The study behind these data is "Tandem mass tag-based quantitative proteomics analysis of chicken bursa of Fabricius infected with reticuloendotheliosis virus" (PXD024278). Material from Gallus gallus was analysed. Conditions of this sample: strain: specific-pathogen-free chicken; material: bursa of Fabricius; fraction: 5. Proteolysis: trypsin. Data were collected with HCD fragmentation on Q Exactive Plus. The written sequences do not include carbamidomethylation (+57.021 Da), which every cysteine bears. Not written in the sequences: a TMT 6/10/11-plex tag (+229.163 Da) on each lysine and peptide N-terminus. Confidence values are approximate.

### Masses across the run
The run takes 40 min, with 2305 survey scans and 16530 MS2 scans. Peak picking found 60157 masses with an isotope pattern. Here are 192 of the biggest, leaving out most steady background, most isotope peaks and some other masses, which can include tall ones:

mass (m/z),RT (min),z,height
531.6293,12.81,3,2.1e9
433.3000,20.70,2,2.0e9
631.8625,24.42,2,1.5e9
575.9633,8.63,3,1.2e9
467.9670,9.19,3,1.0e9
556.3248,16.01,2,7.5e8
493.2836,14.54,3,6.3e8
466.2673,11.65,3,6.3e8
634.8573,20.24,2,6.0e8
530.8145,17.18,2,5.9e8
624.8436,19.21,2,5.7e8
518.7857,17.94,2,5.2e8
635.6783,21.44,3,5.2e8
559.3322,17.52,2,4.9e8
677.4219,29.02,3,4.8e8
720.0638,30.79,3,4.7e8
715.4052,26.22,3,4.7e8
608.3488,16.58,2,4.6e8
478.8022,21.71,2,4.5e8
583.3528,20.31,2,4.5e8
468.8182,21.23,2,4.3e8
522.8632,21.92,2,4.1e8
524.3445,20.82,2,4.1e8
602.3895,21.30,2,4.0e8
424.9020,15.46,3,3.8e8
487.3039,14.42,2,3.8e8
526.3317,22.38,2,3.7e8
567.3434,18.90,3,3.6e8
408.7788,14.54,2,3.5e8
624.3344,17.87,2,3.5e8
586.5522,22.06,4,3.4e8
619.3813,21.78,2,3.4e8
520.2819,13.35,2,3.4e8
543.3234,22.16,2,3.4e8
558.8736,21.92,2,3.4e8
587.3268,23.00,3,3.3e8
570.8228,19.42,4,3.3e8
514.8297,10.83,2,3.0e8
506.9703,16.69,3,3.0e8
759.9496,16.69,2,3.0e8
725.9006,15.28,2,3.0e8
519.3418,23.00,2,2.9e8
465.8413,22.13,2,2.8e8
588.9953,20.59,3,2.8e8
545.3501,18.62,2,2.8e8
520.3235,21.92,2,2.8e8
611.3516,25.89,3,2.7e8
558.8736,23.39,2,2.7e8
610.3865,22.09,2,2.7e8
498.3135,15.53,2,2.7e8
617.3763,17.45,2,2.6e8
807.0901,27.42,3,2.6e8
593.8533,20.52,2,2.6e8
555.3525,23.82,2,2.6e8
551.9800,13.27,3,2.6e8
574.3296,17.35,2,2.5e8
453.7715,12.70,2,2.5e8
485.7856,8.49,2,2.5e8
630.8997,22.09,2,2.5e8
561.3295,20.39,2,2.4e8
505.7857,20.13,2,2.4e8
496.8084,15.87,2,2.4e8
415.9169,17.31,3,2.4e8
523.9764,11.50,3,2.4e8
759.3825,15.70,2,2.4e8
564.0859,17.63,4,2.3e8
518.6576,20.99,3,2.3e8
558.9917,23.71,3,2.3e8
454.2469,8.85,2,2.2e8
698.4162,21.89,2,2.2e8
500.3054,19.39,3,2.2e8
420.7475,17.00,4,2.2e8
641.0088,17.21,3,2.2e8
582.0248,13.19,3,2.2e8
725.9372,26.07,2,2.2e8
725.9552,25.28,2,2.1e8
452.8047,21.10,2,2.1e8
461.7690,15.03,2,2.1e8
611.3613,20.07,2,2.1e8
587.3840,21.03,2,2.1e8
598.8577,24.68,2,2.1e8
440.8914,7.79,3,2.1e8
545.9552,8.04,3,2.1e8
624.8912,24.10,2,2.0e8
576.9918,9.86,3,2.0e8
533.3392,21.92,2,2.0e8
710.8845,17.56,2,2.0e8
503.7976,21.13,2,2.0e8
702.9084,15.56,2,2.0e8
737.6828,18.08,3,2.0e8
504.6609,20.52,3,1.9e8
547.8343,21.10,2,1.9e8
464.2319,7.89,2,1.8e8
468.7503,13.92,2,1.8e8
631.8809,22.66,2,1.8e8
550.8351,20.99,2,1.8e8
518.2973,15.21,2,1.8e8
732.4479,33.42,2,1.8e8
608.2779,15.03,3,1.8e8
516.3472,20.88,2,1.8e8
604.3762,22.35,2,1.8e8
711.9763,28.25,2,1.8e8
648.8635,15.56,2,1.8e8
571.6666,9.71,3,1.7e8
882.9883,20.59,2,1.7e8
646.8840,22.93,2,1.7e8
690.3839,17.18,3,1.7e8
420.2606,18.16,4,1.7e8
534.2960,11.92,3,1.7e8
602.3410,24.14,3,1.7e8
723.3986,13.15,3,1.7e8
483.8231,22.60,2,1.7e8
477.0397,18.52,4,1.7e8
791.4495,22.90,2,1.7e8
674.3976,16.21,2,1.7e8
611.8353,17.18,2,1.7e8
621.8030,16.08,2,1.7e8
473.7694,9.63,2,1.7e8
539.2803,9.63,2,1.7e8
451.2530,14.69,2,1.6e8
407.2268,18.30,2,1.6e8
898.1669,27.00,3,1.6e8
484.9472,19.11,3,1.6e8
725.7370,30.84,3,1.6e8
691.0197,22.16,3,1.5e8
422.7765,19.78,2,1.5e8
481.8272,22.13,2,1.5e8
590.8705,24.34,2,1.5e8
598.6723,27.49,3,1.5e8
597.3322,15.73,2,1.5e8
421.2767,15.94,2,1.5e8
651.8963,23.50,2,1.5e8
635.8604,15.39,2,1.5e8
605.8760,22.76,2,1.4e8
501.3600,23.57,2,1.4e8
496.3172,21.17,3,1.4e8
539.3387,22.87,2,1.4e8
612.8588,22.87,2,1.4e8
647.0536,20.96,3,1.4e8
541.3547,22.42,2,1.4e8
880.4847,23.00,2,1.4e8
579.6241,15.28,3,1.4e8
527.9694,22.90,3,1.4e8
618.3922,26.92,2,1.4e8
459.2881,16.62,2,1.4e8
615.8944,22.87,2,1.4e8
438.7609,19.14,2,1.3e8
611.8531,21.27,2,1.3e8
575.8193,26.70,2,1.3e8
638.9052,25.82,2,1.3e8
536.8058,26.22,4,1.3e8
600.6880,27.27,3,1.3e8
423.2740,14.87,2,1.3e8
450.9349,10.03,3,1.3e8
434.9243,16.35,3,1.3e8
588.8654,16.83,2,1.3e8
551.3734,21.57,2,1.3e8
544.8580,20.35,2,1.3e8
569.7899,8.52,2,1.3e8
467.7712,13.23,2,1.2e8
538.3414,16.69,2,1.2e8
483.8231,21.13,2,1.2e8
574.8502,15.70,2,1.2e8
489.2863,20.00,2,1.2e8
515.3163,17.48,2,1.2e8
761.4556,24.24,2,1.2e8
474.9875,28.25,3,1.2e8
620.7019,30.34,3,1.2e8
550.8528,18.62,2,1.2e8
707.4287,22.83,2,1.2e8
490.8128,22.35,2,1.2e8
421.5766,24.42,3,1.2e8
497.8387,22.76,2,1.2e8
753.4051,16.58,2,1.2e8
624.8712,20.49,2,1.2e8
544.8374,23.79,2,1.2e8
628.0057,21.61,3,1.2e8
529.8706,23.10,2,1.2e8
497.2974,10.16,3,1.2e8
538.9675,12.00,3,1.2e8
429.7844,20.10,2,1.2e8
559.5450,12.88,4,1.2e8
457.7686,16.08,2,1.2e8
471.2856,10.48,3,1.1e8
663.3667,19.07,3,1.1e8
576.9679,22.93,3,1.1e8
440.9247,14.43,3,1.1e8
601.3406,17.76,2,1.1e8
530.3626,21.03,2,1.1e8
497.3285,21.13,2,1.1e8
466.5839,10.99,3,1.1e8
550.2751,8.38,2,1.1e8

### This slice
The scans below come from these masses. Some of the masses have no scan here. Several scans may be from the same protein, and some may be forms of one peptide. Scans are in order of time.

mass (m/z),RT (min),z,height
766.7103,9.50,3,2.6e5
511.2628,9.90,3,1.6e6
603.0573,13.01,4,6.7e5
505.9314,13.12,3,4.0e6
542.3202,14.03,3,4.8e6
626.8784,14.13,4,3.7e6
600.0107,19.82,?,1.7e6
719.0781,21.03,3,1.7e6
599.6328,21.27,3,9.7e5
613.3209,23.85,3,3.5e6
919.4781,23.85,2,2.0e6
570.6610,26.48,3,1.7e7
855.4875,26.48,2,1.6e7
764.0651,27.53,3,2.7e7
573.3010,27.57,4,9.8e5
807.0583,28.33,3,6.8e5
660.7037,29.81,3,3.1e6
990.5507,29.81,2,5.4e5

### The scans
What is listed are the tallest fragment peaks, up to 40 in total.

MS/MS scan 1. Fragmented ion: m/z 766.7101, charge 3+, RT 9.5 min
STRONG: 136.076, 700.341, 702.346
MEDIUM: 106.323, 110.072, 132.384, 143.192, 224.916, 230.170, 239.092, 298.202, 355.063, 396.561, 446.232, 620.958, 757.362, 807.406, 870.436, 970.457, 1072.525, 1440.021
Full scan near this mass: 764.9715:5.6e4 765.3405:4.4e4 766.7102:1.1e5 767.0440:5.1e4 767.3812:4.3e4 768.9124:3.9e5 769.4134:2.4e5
Candidate sequences:
- GSTASSSYQQTTISHSPSSR	fairly confident, 90%
Explained peaks:
110.072  immonium H
136.076  immonium Y
230.170  intact tag
446.232  y4
702.346  b6-H2O
757.362  y7
807.406  b7
870.436  y8
970.457  b8
1072.525  y10

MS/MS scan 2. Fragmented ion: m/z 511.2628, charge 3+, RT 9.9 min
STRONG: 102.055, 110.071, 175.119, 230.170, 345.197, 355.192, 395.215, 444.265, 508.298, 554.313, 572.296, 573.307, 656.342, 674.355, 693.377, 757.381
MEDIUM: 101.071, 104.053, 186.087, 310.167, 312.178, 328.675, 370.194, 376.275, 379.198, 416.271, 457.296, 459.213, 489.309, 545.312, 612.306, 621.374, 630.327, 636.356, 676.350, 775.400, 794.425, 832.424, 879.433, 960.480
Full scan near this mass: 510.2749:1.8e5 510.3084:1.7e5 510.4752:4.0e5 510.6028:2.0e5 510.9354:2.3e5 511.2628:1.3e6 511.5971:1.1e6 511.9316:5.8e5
Candidate sequences:
- DVETTGQIM[+15.9949]HR	confident, 99%
Explained peaks:
101.071  immonium Q
102.055  immonium E
104.053  immonium M
110.071  immonium H
175.119  y1
186.087  internal GQ
230.170  intact tag
312.178  y2
345.197  b1
395.215  y3-CH4SO
416.271  a2
444.265  b2
459.213  y3
508.298  y4-CH4SO
545.312  a3
572.296  y4
573.307  b3
636.356  y5-CH4SO
656.342  b4-H2O
674.355  b4
693.377  y6-CH4SO
757.381  y6
775.400  b5
794.425  y7-CH4SO
832.424  b6
960.480  b7

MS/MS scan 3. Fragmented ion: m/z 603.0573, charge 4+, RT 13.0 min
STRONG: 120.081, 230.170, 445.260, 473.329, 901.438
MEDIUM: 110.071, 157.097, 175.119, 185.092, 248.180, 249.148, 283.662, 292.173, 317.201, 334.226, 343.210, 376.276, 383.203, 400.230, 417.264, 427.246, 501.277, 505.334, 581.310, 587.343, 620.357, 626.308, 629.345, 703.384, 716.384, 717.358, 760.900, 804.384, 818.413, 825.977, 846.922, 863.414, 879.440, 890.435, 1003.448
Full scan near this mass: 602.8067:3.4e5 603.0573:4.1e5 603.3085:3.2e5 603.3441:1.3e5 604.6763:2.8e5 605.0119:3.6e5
Candidate sequences:
- SQPSSGDDFKPSSETPQR via the M+1 peak	confident, 99%
Explained peaks:
120.081  immonium F
157.097  internal PS-CO
175.119  y1
185.092  internal PS
230.170  intact tag
317.201  b1
383.203  y3-NH3
400.230  y3
417.264  a2
427.246  b2-H2O
445.260  b2
501.277  y4
505.334  internal FK
620.357  internal DFK
629.345  b4
703.384  y10(2+)
717.358  y6
760.900  y11(2+)
804.384  y7
818.413  y12(2+)
846.922  y13(2+)
890.435  y14(2+)
901.438  y8
1003.448  b8

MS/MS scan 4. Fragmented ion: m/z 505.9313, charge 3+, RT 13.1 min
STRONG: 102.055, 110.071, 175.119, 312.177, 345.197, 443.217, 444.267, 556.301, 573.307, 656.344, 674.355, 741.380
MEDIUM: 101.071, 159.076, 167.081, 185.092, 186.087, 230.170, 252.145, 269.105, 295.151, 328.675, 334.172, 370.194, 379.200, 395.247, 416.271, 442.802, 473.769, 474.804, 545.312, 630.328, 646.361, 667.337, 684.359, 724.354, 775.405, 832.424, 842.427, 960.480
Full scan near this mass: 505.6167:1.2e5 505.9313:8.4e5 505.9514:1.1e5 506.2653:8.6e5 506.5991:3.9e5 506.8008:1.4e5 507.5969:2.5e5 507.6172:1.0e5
Relative to scan 2, this peptide measures about 15.99 Da lighter. Recurring here: that scan's b2, b3, b4, b5, b6, b7, y1 and y2. Shifted by that mass: that scan's y3 to 443.217, y4 to 556.301, y6 to 741.380.
Candidate sequences:
- DVETTGQIMHR	confident, 99%
Explained peaks:
101.071  immonium Q
102.055  immonium E
110.071  immonium H
159.076  internal TG
175.119  y1
186.087  internal GQ
230.170  intact tag
269.105  internal MH
295.151  y2-NH3
312.177  y2
334.172  y5-NH3(2+)
345.197  b1
416.271  a2
443.217  y3
444.267  b2
545.312  a3
556.301  y4
573.307  b3
646.361  a4
656.344  b4-H2O
667.337  y5-NH3
674.355  b4
684.359  y5
724.354  y6-NH3
741.380  y6
775.405  b5
832.424  b6
842.427  y7
960.480  b7

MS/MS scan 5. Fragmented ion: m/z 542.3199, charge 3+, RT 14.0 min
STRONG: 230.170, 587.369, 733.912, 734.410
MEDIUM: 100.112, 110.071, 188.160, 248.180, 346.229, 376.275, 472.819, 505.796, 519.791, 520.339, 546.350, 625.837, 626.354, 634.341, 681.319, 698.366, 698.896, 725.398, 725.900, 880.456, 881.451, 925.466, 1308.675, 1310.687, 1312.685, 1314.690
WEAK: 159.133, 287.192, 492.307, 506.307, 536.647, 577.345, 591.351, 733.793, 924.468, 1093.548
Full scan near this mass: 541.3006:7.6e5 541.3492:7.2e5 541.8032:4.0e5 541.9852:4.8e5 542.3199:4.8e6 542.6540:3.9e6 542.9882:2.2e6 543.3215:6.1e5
Candidate sequences:
- GSCFKPNK	confident, 99%
Explained peaks:
230.170  intact tag
287.192  b1
346.229  a2
376.275  y1
472.819  y4(2+)
519.791  b5(2+)
536.647  precursor-NH3(3+)
546.350  y5(2+)
587.369  y3
681.319  b4

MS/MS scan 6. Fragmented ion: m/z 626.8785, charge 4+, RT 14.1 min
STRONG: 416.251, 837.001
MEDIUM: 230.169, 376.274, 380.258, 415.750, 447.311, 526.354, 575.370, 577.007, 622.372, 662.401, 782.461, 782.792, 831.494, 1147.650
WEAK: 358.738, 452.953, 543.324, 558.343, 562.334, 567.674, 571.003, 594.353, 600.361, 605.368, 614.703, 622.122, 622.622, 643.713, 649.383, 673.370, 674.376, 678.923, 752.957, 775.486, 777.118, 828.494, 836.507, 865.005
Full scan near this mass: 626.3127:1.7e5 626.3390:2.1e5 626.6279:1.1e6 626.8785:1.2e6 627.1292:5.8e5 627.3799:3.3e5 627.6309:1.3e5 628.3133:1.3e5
Candidate sequences:
- KEDPAKPSSTISQAK via the M+1 peak	confident, 99%
Explained peaks:
230.169  intact tag
358.738  b2(2+)
376.274  y1
416.251  b3(2+)
447.311  y2
452.953  b6(3+)
526.354  internal PAK
543.324  b9(3+)
575.370  y3
577.007  b10(3+)
614.703  b11(3+)
622.122  precursor-H2O(4+)
622.372  precursor-NH3(4+)
622.622  precursor-NH3(4+) iso1
643.713  b12(3+)
662.401  y4
678.923  b6(2+)
752.957  y10(2+)
775.486  y5
828.494  y12-NH3(2+)
831.494  b3
837.001  y12(2+)
865.005  b10(2+)
1147.650  y9

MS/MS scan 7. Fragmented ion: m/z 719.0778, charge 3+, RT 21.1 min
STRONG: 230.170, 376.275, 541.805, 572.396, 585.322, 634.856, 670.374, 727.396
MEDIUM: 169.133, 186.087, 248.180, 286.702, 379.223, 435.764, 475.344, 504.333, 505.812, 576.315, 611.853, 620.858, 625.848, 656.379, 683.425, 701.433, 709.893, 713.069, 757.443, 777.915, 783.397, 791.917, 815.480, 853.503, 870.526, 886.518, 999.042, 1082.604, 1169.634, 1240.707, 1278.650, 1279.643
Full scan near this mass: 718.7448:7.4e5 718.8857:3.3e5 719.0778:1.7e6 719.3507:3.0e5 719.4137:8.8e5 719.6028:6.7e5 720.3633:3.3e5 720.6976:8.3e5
Candidate sequences:
- LREELPDSVANEPVK via the M+1 peak	confident, 99%
Explained peaks:
186.087  internal AN
230.170  intact tag
286.702  y3(2+)
376.275  y1
379.223  b4(2+)
435.764  b5(2+)
475.344  y2
541.805  b7(2+)
572.396  y3
576.315  b8-H2O(2+)
585.322  b8(2+)
625.848  b9-H2O(2+)
634.856  b9(2+)
670.374  b10(2+)
683.425  y4-H2O
701.433  y4
713.069  precursor-NH3(3+)
727.396  b11(2+)
757.443  b4
783.397  b12-NH3(2+)
791.917  b12(2+)
815.480  y5
853.503  b5-NH3
870.526  b5
886.518  y6
1082.604  b7
1169.634  b8

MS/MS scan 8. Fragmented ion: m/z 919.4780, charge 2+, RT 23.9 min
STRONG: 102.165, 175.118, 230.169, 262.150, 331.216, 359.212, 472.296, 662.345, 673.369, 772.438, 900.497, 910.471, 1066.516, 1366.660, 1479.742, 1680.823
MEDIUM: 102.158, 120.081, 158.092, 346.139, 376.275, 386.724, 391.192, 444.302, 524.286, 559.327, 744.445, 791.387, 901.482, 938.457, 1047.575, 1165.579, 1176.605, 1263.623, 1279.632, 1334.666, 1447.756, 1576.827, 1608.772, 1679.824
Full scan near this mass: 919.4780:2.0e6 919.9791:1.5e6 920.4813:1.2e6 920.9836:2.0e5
Candidate sequences:
- EISNVQFESAIESR	confident, 99%
Explained peaks:
120.081  immonium F
158.092  y1-NH3
175.118  y1
230.169  intact tag
262.150  y2
331.216  a1
359.212  b1
391.192  y3
444.302  a2
472.296  b2
559.327  b3
662.345  y6
673.369  b4
744.445  a5
772.438  b5
791.387  y7
900.497  b6
910.471  precursor-H2O(2+)
938.457  y8
1047.575  b7
1066.516  y9
1165.579  y10
1176.605  b8
1279.632  y11
1334.666  b10
1366.660  y12
1447.756  b11
1479.742  y13

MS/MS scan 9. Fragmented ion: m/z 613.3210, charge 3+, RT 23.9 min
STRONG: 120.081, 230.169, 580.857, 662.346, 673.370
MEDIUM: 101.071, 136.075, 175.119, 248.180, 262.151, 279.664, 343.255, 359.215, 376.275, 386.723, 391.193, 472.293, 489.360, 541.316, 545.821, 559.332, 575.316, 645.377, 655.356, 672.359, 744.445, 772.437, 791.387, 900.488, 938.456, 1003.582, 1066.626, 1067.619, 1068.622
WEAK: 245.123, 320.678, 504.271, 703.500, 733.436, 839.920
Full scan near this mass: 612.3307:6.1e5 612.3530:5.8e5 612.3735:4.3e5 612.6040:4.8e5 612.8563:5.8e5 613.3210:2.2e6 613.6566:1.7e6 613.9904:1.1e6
Same neutral mass as scan 8, at another charge and at about the same time. Recurring here: that scan's b5, b6, y1, y2, y3, y6, y7 and y8.
Candidate sequences:
- EISNVQFESAIESR	confident, 99%
Explained peaks:
101.071  immonium Q
120.081  immonium F
175.119  y1
230.169  intact tag
245.123  y2-NH3
262.151  y2
359.215  b1
391.193  y3
472.293  b2
504.271  y4
541.316  b3-H2O
559.332  b3
575.316  y5
645.377  a4
655.356  b4-H2O
662.346  y6
673.370  b4
744.445  a5
772.437  b5
791.387  y7
900.488  b6
938.456  y8

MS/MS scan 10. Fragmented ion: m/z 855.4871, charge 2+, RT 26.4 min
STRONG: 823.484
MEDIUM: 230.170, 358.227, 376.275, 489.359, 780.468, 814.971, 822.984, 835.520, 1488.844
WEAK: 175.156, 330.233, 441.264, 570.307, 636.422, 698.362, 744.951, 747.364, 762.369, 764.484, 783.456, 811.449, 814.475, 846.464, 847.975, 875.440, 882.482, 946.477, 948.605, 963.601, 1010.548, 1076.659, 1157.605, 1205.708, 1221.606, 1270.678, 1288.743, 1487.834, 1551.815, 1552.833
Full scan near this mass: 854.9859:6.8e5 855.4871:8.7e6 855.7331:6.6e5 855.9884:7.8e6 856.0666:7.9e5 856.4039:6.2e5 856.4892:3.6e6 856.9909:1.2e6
Candidate sequences:
- QM[+15.9949]EQIAQFLK	confident, 99%
Explained peaks:
230.170  intact tag
330.233  a1
358.227  b1
376.275  y1
441.264  b2-CH4SO
489.359  y2
570.307  b3-CH4SO
636.422  y3
698.362  b4-CH4SO
762.369  b4
764.484  y4
811.449  b5-CH4SO
823.484  precursor-CH4SO(2+)
835.520  y5
875.440  b5
882.482  b6-CH4SO
946.477  b6
948.605  y6
1010.548  b7-CH4SO
1076.659  y7
1157.605  b8-CH4SO
1205.708  y8
1221.606  b8
1288.743  y9-CH4SO

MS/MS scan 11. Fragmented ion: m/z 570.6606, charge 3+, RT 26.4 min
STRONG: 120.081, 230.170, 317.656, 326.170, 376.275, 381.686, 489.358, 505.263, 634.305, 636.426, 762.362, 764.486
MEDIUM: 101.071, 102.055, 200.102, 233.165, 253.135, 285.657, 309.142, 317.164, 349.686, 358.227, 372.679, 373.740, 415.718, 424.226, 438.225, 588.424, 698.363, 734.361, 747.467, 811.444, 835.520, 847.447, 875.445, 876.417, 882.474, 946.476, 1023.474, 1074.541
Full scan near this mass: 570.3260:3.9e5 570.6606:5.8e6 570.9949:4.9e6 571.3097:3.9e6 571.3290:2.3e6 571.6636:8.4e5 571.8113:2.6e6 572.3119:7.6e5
Same neutral mass as scan 10, in a different charge state and at about the same time. Shared peaks include that scan's b4, b5, b6, y1, y2, y3, y4 and y5.
Candidate sequences:
- QM[+15.9949]EQIAQFLK	confident, 99%
Explained peaks:
101.071  immonium Q
102.055  immonium E
120.081  immonium F
200.102  internal AQ
230.170  intact tag
358.227  b1
376.275  y1
489.358  y2
505.263  b2
634.305  b3
636.426  y3
698.363  b4-CH4SO
762.362  b4
764.486  y4
811.444  b5-CH4SO
835.520  y5
847.447  a5
875.445  b5
946.476  b6
1074.541  b7

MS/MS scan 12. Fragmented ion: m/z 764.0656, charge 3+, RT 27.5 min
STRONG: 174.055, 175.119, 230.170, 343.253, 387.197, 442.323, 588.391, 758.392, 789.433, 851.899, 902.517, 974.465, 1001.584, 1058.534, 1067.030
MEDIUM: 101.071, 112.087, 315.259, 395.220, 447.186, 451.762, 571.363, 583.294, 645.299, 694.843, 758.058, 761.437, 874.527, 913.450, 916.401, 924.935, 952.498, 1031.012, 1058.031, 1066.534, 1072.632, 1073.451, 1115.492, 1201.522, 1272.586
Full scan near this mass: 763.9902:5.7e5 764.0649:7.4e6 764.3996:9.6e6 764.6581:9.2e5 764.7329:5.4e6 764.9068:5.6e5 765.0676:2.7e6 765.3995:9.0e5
Candidate sequences:
- LVEW[+31.9898]IVAQCGSSVGRPDR	fairly confident, 90%
Explained peaks:
101.071  immonium Q
112.087  immonium R-NH3
175.119  y1
230.170  intact tag
315.259  a1
343.253  b1
387.197  y3
442.323  b2
447.186  internal VEW[+31.9898]
571.363  b3
583.294  y5-NH3
645.299  y12(2+)
694.843  y13(2+)
758.058  precursor-H2O(3+)
758.392  precursor-NH3(3+)
761.437  a4
789.433  b4
851.899  y15-NH3(2+)
874.527  a5
902.517  b5
913.450  y9-NH3
924.935  y16(2+)
952.498  b15(2+)
974.465  y17(2+)
1001.584  b6
1058.534  b17(2+)
1072.632  b7

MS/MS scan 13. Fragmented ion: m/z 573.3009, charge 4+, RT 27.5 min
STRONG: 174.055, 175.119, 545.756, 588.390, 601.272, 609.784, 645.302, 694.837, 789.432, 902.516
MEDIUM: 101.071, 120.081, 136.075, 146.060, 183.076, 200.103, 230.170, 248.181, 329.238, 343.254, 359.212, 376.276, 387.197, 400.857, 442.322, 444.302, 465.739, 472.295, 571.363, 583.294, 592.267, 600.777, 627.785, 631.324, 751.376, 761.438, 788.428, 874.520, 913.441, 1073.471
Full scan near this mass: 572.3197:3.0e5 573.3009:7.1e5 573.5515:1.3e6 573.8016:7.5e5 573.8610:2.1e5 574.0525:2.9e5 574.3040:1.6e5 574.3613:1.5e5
Same neutral mass as scan 12, in a different charge state and at about the same time. Recurring here: that scan's b2, b3, b4, b5, y1, y3, y12(2+) and y13(2+).
Candidate sequences:
- LVEW[+31.9898]IVAQCGSSVGRPDR	fairly confident, 90%
Explained peaks:
101.071  immonium Q
175.119  y1
200.103  internal AQ
230.170  intact tag
343.254  b1
387.197  y3
442.322  b2
465.739  y9(2+)
545.756  y10(2+)
571.363  b3
583.294  y5-NH3
600.777  y11-H2O(2+)
601.272  y11-NH3(2+)
609.784  y11(2+)
645.302  y12(2+)
694.837  y13(2+)
751.376  y14(2+)
761.438  a4
789.432  b4
874.520  a5
902.516  b5
913.441  y9-NH3
1073.471  y10-NH3

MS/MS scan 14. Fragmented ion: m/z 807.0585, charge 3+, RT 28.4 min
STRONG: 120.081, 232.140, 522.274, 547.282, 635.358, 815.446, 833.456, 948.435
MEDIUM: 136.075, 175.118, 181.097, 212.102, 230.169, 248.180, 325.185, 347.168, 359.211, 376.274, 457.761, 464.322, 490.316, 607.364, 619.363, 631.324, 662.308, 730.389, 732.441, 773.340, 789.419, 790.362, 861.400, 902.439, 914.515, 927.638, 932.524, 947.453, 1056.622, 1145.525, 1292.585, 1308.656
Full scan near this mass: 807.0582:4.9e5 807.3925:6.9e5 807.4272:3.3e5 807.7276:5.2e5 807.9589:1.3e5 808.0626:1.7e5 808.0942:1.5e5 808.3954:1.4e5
Candidate sequences:
- EYIPTVFDNYSAQN[+0.9840]TVDGR	confident, 99%
Explained peaks:
120.081  immonium F
136.075  immonium Y
175.118  y1
230.169  intact tag
232.140  y2
347.168  y3
359.211  b1
522.274  b2
547.282  y5
607.364  a3
635.358  b3
662.308  y6
773.340  y7-NH3
790.362  y7
815.446  b5-H2O
833.456  b5
861.400  y8
914.515  b6-H2O
932.524  b6
948.435  y9
1308.656  b9

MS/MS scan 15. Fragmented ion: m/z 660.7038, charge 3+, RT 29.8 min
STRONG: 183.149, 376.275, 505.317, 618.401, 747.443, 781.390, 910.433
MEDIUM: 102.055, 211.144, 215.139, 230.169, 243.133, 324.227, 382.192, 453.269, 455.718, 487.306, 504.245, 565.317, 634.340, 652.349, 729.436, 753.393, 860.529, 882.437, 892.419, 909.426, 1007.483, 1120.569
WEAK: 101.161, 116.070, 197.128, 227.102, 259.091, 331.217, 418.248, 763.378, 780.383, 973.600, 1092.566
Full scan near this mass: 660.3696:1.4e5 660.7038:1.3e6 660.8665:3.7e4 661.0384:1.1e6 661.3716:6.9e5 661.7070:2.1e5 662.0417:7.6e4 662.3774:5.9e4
Candidate sequences:
- TSFSEEPILELEK	confident, 99%
Explained peaks:
102.055  immonium E
183.149  internal PI-CO
211.144  internal PI
215.139  internal LE-CO
227.102  internal EP
230.169  intact tag
243.133  internal LE
259.091  internal EE
324.227  internal PIL
331.217  b1
376.275  y1
418.248  b2
453.269  internal EPIL
487.306  y6(2+)
505.317  y2
565.317  b3
618.401  y3
634.340  b4-H2O
652.349  b4
729.436  y4-H2O
747.443  y4
753.393  a5
763.378  b5-H2O
781.390  b5
860.529  y5
882.437  a6
892.419  b6-H2O
910.433  b6
1007.483  b7
1120.569  b8

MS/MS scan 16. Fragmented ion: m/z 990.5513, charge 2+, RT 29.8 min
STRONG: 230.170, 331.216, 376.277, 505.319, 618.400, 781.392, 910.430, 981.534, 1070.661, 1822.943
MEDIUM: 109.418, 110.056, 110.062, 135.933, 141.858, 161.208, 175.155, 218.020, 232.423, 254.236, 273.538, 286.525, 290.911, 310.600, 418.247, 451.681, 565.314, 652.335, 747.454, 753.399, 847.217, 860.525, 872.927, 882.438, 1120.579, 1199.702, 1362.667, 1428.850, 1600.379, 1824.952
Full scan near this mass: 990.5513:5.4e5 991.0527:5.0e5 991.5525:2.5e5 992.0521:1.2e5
The same neutral mass as scan 15, in a different charge state and at about the same time. Recurring here: that scan's b3, b5, b6, b8, y1, y2, y3 and y5.
Candidate sequences:
- TSFSEEPILELEK	confident, 99%
Explained peaks:
230.170  intact tag
331.216  b1
376.277  y1
418.247  b2
505.319  y2
565.314  b3
618.400  y3
753.399  a5
781.392  b5
860.525  y5
882.438  a6
910.430  b6
981.534  precursor-H2O(2+)
1070.661  y7
1120.579  b8
1199.702  y8

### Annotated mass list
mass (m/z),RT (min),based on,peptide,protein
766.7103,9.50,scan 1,GSTASSSYQQTTISHSPSSR,Nipped-B protein (A0A8V0YME5)
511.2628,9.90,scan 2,DVETTGQIM[+15.9949]HR,Nipped-B protein (A0A8V0YME5)
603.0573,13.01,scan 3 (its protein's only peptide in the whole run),SQPSSGDDFKPSSETPQR via the M+1 peak,FAM21C (rests on one peptide)
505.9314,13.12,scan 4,DVETTGQIMHR,Nipped-B protein (A0A8V0YME5)
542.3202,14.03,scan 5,GSCFKPNK,Nipped-B protein (A0A8V0YME5)
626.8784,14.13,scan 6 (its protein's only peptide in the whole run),KEDPAKPSSTISQAK via the M+1 peak,FAM21C (rests on one peptide)
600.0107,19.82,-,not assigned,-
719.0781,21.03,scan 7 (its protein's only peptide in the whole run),LREELPDSVANEPVK via the M+1 peak,FAM21C (rests on one peptide)
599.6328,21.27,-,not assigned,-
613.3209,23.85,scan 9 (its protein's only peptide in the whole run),EISNVQFESAIESR,APOOL (rests on one peptide)
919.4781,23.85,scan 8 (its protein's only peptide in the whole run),EISNVQFESAIESR,APOOL (rests on one peptide)
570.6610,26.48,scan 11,QM[+15.9949]EQIAQFLK,TAGLN
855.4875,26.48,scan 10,QM[+15.9949]EQIAQFLK,TAGLN
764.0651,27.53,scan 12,LVEW[+31.9898]IVAQCGSSVGRPDR,TAGLN
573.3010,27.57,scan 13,LVEW[+31.9898]IVAQCGSSVGRPDR,TAGLN
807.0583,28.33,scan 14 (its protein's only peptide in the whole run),EYIPTVFDNYSAQN[+0.9840]TVDGR,RHOG (rests on one peptide)
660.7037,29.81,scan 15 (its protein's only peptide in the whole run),TSFSEEPILELEK,MMAB (rests on one peptide)
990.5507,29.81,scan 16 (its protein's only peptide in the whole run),TSFSEEPILELEK,MMAB (rests on one peptide)

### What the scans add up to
- Scans 1, 2, 4 and 5: 3 peptides of Nipped-B protein (LOC427025, A0A8V0YME5). These scans cover residues 137-156, 986-993 and 1670-1680 of its 2663 residues.
- Scans 3, 6 and 7: 3 peptides of Family with sequence similarity 21 member C (FAM21C, A0A8V0ZGB1). These scans cover residues 525-542, 647-661 and 1155-1169 of its 1344 residues.
- Scans 10, 11, 12 and 13: 2 peptides of Transgelin (TAGLN, P19966). These scans cover residues 30-47 and 90-99 of its 200 residues.